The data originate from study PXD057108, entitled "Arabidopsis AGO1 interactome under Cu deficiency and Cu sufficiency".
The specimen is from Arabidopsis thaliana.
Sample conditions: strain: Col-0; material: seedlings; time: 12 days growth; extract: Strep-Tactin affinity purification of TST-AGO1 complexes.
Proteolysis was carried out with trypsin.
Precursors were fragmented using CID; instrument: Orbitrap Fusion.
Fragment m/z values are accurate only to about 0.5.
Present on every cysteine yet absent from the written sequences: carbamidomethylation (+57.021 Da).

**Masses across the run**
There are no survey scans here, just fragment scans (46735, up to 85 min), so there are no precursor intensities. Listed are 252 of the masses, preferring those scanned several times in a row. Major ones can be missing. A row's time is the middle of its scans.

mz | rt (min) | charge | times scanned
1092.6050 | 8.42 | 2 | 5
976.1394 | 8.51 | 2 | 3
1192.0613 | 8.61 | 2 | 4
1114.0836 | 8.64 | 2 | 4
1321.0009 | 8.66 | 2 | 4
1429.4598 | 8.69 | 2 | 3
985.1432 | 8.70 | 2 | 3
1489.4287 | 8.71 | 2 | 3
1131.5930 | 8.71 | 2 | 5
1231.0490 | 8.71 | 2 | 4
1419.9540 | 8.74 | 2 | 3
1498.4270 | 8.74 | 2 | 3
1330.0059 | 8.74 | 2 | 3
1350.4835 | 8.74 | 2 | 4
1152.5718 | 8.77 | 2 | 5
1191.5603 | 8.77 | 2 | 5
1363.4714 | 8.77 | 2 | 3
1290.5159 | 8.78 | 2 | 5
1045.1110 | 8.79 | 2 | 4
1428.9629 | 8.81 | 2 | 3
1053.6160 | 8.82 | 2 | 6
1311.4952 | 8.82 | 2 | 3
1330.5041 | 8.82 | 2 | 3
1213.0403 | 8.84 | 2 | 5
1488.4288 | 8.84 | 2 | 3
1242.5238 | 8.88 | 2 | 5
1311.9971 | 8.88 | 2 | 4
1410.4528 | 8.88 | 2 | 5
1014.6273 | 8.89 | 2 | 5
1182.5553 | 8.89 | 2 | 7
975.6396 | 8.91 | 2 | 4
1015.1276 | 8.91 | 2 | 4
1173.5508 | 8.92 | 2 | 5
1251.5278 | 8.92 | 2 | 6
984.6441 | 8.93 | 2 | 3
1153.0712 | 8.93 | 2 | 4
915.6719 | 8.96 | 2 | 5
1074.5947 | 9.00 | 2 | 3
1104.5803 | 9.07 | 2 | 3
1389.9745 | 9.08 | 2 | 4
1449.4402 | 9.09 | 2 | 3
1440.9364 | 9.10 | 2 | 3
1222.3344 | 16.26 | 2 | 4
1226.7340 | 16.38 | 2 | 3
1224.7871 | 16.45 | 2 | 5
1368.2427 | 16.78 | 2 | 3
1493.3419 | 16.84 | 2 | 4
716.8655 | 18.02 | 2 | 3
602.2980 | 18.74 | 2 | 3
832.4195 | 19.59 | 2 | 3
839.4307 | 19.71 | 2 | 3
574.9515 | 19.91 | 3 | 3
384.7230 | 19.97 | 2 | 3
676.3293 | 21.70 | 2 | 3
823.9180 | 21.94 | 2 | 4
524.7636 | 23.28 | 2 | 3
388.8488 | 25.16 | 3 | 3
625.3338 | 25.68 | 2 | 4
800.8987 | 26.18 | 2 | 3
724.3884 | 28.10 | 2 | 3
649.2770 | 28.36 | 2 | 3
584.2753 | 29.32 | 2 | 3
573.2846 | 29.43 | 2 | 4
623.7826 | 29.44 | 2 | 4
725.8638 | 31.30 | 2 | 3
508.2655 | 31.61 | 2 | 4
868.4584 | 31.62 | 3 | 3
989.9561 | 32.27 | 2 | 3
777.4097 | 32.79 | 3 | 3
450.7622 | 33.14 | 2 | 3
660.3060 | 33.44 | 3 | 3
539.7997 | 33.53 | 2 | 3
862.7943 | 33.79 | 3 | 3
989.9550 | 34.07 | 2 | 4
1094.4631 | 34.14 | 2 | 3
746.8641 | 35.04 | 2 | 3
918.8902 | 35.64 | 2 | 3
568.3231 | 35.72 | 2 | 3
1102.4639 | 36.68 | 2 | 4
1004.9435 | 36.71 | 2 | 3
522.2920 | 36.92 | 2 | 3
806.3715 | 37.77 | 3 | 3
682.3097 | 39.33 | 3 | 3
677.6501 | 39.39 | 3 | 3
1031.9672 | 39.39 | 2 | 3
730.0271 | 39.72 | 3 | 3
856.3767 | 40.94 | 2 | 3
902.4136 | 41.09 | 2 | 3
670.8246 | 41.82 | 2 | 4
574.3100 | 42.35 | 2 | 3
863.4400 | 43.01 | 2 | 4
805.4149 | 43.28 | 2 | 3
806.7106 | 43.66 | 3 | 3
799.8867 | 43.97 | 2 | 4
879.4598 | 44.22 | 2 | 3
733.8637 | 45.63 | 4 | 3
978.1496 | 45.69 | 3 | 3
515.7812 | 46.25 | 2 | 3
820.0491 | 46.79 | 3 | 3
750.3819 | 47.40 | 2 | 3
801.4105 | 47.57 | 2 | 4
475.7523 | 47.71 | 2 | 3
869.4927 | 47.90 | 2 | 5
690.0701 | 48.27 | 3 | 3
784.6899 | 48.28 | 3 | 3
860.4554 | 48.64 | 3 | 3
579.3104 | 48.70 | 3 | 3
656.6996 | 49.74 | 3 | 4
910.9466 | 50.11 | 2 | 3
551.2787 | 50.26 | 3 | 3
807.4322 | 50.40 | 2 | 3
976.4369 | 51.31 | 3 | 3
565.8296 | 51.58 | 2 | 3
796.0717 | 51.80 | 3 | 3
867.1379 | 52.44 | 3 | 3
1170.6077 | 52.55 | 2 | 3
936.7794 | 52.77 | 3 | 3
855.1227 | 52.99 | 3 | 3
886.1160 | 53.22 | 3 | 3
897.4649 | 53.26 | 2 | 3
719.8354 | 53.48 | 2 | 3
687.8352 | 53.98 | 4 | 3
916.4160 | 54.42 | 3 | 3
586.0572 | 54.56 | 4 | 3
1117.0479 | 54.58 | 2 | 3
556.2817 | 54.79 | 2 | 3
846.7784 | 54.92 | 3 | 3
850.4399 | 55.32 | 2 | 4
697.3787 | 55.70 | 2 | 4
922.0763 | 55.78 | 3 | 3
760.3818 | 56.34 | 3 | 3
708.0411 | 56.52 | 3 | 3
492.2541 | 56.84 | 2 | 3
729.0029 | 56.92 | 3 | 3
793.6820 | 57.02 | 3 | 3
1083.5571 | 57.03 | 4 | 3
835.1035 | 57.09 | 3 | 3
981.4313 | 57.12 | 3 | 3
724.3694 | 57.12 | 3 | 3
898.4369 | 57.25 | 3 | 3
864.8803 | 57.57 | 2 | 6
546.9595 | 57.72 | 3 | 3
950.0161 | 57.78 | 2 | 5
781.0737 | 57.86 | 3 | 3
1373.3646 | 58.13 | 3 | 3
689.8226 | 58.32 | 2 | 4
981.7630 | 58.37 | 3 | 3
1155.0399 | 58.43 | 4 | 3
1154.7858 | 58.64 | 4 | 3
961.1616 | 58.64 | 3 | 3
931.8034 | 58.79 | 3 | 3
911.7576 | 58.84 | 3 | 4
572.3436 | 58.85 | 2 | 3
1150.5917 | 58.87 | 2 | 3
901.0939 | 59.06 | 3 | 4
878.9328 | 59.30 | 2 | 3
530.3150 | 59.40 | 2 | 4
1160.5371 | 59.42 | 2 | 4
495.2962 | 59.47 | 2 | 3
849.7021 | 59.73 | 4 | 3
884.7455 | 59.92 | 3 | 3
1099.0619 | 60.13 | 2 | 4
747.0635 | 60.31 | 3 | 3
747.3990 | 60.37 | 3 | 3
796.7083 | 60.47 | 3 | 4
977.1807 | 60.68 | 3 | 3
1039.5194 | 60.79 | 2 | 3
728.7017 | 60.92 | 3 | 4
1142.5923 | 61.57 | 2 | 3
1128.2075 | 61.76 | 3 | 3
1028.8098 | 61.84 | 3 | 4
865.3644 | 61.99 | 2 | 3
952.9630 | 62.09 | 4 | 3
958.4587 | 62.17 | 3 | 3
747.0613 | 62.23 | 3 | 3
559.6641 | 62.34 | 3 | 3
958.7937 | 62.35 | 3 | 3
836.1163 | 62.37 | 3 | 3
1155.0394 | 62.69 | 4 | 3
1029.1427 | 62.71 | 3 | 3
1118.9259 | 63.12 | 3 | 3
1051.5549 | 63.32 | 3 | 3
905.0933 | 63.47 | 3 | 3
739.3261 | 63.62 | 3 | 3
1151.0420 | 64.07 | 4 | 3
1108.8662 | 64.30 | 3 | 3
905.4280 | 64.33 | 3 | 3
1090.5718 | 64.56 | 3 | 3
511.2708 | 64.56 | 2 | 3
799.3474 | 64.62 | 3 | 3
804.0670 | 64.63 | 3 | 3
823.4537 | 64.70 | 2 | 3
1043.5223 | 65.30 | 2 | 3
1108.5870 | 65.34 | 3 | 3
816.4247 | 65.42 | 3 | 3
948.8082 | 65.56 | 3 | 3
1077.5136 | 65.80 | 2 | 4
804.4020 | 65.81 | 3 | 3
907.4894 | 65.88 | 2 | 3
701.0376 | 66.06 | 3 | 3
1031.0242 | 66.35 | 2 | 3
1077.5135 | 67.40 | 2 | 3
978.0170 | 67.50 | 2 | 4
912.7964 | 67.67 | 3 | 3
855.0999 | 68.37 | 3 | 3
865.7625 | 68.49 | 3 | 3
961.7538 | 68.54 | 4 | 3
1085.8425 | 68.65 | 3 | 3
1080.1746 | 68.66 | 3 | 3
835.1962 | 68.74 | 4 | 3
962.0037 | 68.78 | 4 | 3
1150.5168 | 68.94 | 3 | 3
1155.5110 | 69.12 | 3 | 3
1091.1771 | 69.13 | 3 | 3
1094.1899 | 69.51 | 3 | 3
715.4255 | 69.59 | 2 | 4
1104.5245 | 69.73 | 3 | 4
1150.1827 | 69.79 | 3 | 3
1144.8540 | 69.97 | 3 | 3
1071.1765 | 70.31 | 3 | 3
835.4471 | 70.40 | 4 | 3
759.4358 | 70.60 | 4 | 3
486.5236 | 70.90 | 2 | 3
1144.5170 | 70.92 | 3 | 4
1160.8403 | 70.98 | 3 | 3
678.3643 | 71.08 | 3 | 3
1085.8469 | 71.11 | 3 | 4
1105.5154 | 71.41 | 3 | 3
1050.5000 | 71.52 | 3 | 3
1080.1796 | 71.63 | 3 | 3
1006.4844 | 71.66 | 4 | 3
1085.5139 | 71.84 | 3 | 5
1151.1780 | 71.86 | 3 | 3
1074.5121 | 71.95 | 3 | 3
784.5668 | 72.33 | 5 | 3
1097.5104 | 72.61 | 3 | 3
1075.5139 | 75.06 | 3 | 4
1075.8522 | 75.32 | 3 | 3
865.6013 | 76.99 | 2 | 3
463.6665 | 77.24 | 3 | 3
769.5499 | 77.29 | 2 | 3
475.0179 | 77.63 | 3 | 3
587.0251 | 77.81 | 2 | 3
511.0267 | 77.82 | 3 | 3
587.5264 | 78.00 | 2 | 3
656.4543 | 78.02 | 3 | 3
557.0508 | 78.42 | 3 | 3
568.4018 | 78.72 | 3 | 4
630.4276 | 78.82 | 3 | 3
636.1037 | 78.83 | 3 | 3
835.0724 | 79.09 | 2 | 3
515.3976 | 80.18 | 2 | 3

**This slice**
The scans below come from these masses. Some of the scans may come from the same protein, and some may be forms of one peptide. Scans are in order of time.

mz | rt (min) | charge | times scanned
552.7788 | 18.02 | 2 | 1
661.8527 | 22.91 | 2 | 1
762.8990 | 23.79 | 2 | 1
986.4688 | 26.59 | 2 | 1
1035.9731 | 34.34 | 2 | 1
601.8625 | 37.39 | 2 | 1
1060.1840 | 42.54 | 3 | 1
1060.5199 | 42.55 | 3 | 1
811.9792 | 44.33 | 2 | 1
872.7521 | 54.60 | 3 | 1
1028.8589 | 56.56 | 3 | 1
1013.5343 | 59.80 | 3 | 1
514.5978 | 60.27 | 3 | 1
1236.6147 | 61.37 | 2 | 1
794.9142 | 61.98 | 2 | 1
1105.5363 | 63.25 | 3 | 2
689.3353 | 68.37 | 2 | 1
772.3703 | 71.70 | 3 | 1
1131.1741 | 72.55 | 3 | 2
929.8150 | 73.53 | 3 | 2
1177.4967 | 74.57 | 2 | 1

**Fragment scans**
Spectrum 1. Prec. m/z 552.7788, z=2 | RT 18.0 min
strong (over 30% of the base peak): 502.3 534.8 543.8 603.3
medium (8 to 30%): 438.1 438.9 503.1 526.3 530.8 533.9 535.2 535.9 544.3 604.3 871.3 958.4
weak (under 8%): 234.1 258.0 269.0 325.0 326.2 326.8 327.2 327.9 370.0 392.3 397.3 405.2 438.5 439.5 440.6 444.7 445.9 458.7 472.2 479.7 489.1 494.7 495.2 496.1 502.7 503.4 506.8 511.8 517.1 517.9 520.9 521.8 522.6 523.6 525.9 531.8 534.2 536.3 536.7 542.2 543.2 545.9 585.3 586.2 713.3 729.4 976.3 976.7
Best match: VMRDPNGTSK (very high)
Fragment assignments: 502.3 b4, 603.3 y6, 543.8 p-H2O²⁺, 871.3 b8, 438.1 y8²⁺, 604.3 y6 isotope, 958.4 b9, 585.3 y6-H2O, 234.1 y2, 392.3 y4, 713.3 b6

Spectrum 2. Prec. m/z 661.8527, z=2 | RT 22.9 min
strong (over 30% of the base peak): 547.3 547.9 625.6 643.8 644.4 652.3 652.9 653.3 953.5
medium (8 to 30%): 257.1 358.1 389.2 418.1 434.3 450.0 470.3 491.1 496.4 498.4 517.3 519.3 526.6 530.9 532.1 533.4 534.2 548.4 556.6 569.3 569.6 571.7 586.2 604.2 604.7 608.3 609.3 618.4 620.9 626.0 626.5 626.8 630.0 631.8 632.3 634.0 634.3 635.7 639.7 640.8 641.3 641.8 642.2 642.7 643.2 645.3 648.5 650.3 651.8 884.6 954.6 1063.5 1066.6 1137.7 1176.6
Best match: GKAIGKDVDYEK (very high)
Fragment assignments: 652.9 p-H2O²⁺, 953.5 y8, 1066.6 y9, 884.6 b9, 1137.7 y10, 569.3 y10²⁺, 1176.6 b11, 257.1 b3, 954.6 y8 isotope

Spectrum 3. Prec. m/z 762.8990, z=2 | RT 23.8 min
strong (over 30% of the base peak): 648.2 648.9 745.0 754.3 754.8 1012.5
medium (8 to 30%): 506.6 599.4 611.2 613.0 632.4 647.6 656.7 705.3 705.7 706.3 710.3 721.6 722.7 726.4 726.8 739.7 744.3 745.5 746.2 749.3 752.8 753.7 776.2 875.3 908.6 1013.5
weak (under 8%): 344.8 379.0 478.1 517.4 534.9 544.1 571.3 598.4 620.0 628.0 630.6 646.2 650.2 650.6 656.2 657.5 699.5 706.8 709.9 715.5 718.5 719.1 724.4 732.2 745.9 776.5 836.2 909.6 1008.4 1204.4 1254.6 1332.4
Best match: NVGGGKHVGSDLTQR (very high)
Fragment assignments: 1012.5 y9, 754.8 p-NH3²⁺, 754.3 p-H2O²⁺, 749.3 b8, 656.7 y13²⁺, 632.4 y5, 776.2 y7, 599.4 y11²⁺, 875.3 y8, 1013.5 y9 isotope, 506.6 y9²⁺, 705.7 y14²⁺, 732.2 b8-NH3, 628.0 y12²⁺, 517.4 y4, 1008.4 b11, 1332.4 b14-H2O, 1254.6 y12, 650.2 b7, 719.1 y6, 1204.4 b13-H2O

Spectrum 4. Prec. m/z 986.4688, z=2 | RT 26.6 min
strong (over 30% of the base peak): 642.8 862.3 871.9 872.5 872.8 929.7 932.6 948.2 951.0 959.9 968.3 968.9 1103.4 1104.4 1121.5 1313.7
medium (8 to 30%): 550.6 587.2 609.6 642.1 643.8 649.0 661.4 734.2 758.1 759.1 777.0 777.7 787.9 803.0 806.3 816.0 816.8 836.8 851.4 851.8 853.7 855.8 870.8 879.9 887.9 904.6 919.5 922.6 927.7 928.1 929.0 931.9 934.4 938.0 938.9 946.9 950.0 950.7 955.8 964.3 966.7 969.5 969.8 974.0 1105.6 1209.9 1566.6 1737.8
Best match: NVETNTPEHVSQTETSAK (high)
Fragment assignments: 929.7 y17²⁺, 1313.7 y12, 1103.4 b10-H2O, 1121.5 b10, 1104.4 b10-H2O isotope, 851.4 y8, 642.1 b6-NH3, 950.7 y9, 1566.6 b14, 1737.8 b16-NH3, 879.9 y16²⁺

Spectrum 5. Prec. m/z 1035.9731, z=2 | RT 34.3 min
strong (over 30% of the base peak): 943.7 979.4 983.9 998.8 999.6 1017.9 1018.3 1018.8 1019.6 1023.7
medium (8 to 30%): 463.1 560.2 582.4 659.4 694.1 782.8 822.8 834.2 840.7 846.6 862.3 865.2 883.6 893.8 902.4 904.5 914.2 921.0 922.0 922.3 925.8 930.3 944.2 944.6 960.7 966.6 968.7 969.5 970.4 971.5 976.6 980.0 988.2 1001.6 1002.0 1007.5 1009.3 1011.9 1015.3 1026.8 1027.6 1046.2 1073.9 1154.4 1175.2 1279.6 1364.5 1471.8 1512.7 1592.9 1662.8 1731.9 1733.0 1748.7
Best match: no peptide assigned

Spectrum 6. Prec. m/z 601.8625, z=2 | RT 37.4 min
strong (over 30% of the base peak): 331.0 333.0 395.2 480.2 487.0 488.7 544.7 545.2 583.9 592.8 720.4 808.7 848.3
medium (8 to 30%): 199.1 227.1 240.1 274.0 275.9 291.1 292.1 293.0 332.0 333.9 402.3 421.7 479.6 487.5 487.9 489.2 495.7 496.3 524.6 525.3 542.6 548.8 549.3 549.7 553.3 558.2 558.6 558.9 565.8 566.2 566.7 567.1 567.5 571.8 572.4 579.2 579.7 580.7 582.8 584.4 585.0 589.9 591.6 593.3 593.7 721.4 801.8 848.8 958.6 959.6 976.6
Best match: ILQKPIDTFK (very high)
Fragment assignments: 720.4 y6, 592.8 p-H2O²⁺, 545.2 y9²⁺, 488.7 y8²⁺, 808.7 b7, 848.3 y7, 395.2 y3, 976.6 y8, 721.4 y6 isotope, 199.1 a2, 959.6 y8-NH3, 958.6 y8-H2O, 227.1 b2

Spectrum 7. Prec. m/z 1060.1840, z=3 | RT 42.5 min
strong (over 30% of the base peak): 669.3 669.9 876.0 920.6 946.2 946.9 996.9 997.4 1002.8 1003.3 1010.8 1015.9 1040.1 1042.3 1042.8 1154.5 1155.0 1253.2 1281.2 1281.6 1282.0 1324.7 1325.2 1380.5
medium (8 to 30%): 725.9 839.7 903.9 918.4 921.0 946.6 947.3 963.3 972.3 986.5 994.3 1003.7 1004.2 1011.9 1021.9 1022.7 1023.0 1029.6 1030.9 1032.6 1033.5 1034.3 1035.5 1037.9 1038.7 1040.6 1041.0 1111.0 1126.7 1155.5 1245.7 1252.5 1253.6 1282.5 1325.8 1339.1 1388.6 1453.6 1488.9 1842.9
Best match: ATTEQSGPVGGDNVDSNVLPYCSINKAEKK (high)
Fragment assignments: 1281.6 y24²⁺, 1155.0 y21²⁺, 1002.8 y28³⁺, 669.3 y11²⁺, 1324.7 y25²⁺, 1040.1 y18²⁺, 876.0 y15²⁺, 1042.8 b21-H2O²⁺, 1252.5 y23²⁺, 1388.6 y26²⁺ or b27²⁺, 725.9 y12²⁺, 1453.6 y27²⁺

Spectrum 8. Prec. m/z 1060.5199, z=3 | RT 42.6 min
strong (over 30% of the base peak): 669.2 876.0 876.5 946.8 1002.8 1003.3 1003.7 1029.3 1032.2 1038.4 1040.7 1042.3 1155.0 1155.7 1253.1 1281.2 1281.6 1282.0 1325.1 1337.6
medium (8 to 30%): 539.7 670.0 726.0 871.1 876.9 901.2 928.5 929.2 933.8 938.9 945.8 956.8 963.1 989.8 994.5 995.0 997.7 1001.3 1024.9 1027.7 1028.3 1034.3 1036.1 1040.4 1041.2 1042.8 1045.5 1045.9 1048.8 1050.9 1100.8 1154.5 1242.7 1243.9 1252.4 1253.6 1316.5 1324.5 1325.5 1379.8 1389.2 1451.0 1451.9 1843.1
Best match: ATTEQSGPVGGDNVDSN[Deamidated]VLPYCSINKAEKK (low) / ATTEQSGPVGGDNVDSNVLPYCSINKAEKK picked at isotope +1 (very low) / ATTEQSGPVGGDN[Deamidated]VDSNVLPYCSINKAEKK (very low)
Fragment assignments under the best match: 1281.6 y24²⁺, 1325.1 y25²⁺, 876.5 y15²⁺, 1003.3 y28³⁺, 1155.0 y21²⁺, 1253.1 y23²⁺, 1040.7 y18²⁺, 1337.6 y11, 726.0 y12²⁺, 928.5 b10, 1379.8 b27-H2O²⁺, 933.8 y16²⁺, 1451.0 y12

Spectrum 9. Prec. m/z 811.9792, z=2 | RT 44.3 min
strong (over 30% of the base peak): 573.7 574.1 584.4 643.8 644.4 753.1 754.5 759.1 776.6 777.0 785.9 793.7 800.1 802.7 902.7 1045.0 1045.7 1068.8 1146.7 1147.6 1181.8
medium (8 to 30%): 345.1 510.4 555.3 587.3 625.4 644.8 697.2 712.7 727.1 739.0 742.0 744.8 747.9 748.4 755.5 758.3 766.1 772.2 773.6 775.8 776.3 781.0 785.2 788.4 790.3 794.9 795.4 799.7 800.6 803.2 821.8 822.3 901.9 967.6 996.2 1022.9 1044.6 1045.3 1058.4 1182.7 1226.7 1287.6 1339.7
Best match: AKEIITTQIDILHK (high)
Fragment assignments: 1068.8 y9, 776.6 y13²⁺, 1181.8 y10, 802.7 p-H2O²⁺, 967.6 y8, 510.4 y4, 625.4 y5, 712.7 y12²⁺, 1226.7 b11, 1182.7 y10 isotope, 555.3 b5, 1339.7 b12

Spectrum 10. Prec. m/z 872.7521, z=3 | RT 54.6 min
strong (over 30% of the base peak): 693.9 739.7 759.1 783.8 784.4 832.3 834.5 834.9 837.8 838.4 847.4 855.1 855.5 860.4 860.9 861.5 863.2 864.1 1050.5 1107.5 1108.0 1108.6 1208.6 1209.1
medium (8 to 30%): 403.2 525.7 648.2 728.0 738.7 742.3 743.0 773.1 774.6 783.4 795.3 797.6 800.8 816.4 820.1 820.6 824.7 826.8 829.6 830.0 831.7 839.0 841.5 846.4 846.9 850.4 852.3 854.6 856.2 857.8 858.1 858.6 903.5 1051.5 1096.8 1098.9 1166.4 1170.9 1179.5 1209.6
Best match: LSSDPTTTSQLVANEPASFTGSEVR with a sodium ion in place of a proton (+21.982 Da) (unlocalised) (low)
Fragment assignments: 1050.5 y10, 784.4 b15²⁺, 1208.6 y23²⁺, 1107.5 y21²⁺ or b22²⁺, 693.9 y13²⁺, 832.3 b16²⁺, 648.2 y6, 403.2 y3 or b4, 795.3 y7, 1051.5 y10 isotope

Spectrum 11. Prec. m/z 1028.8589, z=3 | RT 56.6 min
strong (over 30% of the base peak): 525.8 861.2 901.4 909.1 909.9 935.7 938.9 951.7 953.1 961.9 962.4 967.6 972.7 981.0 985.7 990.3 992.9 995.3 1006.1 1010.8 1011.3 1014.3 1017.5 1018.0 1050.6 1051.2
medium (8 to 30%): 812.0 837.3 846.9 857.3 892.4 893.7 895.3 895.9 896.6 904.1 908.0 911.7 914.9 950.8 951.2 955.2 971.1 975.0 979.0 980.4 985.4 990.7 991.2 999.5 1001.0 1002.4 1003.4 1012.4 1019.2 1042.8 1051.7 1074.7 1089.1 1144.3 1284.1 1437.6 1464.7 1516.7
Best match: LFTKLSSDPTTTSQLVANEPASFTGSEVR picked at isotope +1 (low)
Fragment assignments: 1050.6 y10, 1017.5 b19²⁺, 525.8 y10²⁺, 953.1 b18²⁺, 892.4 b8, 895.9 b17²⁺

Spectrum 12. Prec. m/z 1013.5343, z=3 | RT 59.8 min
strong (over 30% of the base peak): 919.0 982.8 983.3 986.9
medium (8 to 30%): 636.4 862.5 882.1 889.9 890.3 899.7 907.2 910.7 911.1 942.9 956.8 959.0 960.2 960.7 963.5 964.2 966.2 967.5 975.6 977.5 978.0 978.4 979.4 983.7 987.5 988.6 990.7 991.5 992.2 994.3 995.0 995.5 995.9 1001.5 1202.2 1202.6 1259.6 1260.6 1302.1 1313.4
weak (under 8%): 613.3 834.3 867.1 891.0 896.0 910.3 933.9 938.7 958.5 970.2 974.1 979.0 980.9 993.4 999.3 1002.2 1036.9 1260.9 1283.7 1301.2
Best match: none found

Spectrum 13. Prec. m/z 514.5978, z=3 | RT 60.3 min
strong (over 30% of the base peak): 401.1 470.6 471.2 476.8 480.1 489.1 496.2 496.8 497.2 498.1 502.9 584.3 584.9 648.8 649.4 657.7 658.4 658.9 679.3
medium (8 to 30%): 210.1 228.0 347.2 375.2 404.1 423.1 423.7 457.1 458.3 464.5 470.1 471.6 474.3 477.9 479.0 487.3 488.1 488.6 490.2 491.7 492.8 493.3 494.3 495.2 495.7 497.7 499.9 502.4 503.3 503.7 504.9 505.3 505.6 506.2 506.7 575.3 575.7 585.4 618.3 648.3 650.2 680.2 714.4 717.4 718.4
Best match: no peptide assigned

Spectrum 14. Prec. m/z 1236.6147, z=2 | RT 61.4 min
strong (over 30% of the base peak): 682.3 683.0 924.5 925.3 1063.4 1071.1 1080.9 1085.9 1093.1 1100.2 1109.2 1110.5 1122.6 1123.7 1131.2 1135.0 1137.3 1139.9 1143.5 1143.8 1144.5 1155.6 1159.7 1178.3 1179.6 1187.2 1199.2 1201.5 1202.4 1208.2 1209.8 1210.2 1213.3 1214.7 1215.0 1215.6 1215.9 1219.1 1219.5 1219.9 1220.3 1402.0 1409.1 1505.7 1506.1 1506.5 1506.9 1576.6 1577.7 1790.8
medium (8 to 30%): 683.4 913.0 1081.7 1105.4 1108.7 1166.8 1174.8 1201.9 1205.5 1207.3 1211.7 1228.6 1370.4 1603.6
Best match: GQAGGLTFFAPSEERLESGLYSR (high)
Fragment assignments: 1790.8 b17, 924.5 y8, 1208.2 y22²⁺, 682.3 y6, 925.3 y8 isotope, 1209.8 y10, 1228.6 p-NH3²⁺, 1108.7 y20²⁺

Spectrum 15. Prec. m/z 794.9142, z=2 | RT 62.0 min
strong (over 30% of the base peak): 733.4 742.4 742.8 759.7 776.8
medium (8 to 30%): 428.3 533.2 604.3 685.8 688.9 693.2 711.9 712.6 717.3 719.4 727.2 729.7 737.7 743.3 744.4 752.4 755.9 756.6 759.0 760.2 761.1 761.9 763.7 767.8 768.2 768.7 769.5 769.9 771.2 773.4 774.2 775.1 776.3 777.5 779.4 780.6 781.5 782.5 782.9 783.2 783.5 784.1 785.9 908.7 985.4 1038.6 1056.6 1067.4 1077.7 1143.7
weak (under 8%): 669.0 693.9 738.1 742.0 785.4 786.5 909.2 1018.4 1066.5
Best match: SVAAGGATEQLASLNLS (high)
Fragment assignments: 1056.6 b12, 785.9 p-H2O²⁺, 428.3 y4-H2O, 1143.7 b13, 717.3 y7, 533.2 y5, 1038.6 b12-H2O, 985.4 b11, 604.3 y6

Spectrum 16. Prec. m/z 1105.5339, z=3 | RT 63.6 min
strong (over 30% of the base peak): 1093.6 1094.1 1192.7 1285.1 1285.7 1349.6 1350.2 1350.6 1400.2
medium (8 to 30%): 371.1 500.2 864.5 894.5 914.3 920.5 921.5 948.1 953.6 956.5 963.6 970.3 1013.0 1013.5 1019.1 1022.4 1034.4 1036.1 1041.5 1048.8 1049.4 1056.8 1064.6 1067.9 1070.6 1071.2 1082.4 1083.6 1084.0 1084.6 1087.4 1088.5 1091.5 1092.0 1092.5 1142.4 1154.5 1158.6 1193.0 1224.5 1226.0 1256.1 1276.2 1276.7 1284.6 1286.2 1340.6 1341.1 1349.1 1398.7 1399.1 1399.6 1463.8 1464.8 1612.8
Best match: EMQEVEGQTDEVVLDHLHATAFQYTPLGR picked at isotope +1 (low) / EMQEVEGQTDEVVLDHLHATAFQ[Deamidated]YTPLGR (very low)
Fragment assignments under the best match: 1349.6 y24²⁺, 1399.1 y25²⁺, 1084.0 y19²⁺, 1256.1 y22²⁺, 1224.5 y11, 963.6 y8-H2O, 1284.6 y23²⁺, 500.2 b4-H2O, 920.5 b16²⁺ or y16²⁺, 970.3 y17²⁺, 914.3 b8-NH3, 371.1 b3-H2O

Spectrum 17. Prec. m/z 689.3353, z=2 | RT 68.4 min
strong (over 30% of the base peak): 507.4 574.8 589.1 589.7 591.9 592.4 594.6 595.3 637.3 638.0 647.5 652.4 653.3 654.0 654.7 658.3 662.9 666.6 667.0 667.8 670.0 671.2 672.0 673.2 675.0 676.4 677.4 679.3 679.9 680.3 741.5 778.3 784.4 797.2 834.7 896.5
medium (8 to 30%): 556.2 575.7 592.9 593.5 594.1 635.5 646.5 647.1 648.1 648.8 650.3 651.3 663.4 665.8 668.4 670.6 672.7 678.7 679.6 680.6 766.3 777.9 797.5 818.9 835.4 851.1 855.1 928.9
Best match: SLYCLFSQFGR (high)
Fragment assignments: 680.3 p-H2O²⁺, 507.4 y4, 741.5 y6, 784.4 b6, 637.3 b5, 594.6 y5

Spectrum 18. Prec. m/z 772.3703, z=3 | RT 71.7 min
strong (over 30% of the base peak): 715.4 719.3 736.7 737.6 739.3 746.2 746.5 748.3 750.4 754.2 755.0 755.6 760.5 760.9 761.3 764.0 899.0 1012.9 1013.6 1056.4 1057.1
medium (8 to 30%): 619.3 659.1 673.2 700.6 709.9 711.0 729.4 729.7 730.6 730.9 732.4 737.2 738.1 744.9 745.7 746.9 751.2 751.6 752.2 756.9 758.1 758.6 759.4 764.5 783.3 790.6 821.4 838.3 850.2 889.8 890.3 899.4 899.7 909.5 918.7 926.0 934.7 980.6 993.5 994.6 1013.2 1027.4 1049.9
Best match: GSGFVAFATPEEATEAMSQLSGK (high)
Fragment assignments: 739.3 y14²⁺, 750.4 y7, 1056.4 b21²⁺, 899.0 y17²⁺, 1012.9 b20²⁺, 748.3 b15²⁺, 751.2 y7 isotope, 821.4 y8, 934.7 y18²⁺, 619.3 y6, 783.3 b16²⁺, 838.3 b9

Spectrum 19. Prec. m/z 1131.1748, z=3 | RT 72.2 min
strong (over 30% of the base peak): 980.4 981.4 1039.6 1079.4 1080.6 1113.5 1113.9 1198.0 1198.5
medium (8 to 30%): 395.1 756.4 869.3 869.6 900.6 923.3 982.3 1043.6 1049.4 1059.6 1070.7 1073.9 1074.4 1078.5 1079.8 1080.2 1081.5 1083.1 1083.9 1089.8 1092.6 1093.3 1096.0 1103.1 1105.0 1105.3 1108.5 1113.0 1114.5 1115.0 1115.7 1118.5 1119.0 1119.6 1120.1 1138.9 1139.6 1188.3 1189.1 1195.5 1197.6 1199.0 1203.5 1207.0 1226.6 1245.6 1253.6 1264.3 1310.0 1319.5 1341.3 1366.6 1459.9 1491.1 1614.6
Best match: no reliable match

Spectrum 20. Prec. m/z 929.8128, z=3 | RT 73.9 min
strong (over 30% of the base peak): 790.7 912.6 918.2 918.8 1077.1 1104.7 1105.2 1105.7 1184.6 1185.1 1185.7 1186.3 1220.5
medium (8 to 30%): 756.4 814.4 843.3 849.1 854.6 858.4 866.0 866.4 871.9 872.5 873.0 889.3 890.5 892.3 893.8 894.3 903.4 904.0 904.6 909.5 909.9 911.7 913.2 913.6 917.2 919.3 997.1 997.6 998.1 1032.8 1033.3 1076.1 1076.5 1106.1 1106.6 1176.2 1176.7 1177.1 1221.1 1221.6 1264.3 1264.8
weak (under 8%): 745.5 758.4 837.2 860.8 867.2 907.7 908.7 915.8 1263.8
Best match: SSSSACGSADVLEALGVVLDLGPEGIKR (high)
Fragment assignments: 1104.7 y22²⁺, 1220.5 y24²⁺, 1184.6 y23²⁺, 997.1 y19²⁺, 1032.8 y20²⁺, 1076.1 y21²⁺, 892.3 b10-H2O, 756.4 y7, 1263.8 y25²⁺

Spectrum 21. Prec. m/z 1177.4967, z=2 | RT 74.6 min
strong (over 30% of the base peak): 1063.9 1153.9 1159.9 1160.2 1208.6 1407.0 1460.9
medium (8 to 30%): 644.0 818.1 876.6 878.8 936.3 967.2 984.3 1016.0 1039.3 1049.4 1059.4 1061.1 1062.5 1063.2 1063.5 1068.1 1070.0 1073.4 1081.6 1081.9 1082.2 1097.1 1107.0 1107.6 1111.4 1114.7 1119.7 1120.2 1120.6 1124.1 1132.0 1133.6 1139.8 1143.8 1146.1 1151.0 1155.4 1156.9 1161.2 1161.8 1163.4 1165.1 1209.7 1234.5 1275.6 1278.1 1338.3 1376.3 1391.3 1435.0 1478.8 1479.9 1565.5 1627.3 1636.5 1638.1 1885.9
Best match: AAVEEGGSSFNDLNSFMEEFSS (low)
Fragment assignments: 1885.9 b18, 1479.9 b15 isotope, 876.6 y7, 1478.8 b15, 1059.4 y9-H2O, 1636.5 y14-NH3, 1049.4 b11

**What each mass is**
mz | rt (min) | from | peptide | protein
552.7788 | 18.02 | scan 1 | VMRDPNGTSK | PAB2
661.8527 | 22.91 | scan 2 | GKAIGKDVDYEK | FTSH5
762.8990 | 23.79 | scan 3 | NVGGGKHVGSDLTQR | MPPbeta
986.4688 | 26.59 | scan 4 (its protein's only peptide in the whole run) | NVETNTPEHVSQTETSAK | RAF24 (rests on one peptide)
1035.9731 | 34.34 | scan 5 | no label | -
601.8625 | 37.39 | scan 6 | ILQKPIDTFK | UGT73B2
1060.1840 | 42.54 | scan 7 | ATTEQSGPVGGDNVDSNVLPYCSINKAEKK | PGRL1A
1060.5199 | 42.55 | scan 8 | ATTEQSGPVGGDNVDSN[Deamidated]VLPYCSINKAEKK (uncertain) | PGRL1A
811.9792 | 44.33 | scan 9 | AKEIITTQIDILHK | FTSH5
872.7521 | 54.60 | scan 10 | LSSDPTTTSQLVANEPASFTGSEVR with a sodium ion in place of a proton (+21.982 Da) (unlocalised) (only a guess) | MPPbeta, if the peptide is right
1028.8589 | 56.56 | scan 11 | LFTKLSSDPTTTSQLVANEPASFTGSEVR picked at isotope +1 (uncertain) | MPPbeta, if the peptide is right
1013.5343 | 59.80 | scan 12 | no label | -
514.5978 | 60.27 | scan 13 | no label | -
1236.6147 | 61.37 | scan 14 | GQAGGLTFFAPSEERLESGLYSR | FTSH5 (or a close relative)
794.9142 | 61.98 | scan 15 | SVAAGGATEQLASLNLS | PAB2
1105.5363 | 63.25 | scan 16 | EMQEVEGQTDEVVLDHLHATAFQYTPLGR picked at isotope +1 (uncertain) | MPPbeta
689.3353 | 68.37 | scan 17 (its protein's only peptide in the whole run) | SLYCLFSQFGR | U2B'' (or a close relative) (rests on one peptide)
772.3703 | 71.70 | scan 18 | GSGFVAFATPEEATEAMSQLSGK | PAB2
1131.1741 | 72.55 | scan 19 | no label | -
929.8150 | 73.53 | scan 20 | SSSSACGSADVLEALGVVLDLGPEGIKR | PAT1
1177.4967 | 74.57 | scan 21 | AAVEEGGSSFNDLNSFMEEFSS (uncertain) | UGT73B2, if the peptide is right

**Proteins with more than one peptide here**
- Scans 1, 15 and 18: 3 peptides of Polyadenylate-binding protein 2 (PAB2, P42731). These scans cover residues 349-381 and 613-629 of its 629 residues.
- Scans 2, 9 and 14: 3 peptides of ATP-dependent zinc metalloprotease FTSH 5, chloroplastic (FTSH5, Q9FH02). These scans cover residues 435-446, 538-560 and 661-674 of its 704 residues. 1 of the peptides could also come from a close relative.
- Scans 3 and 16: 2 peptides of Probable mitochondrial-processing peptidase subunit beta, mitochondrial (MPPbeta, Q42290). These scans cover residues 221-249 and 368-382 of its 531 residues. Scans 10 and 11 may belong here too.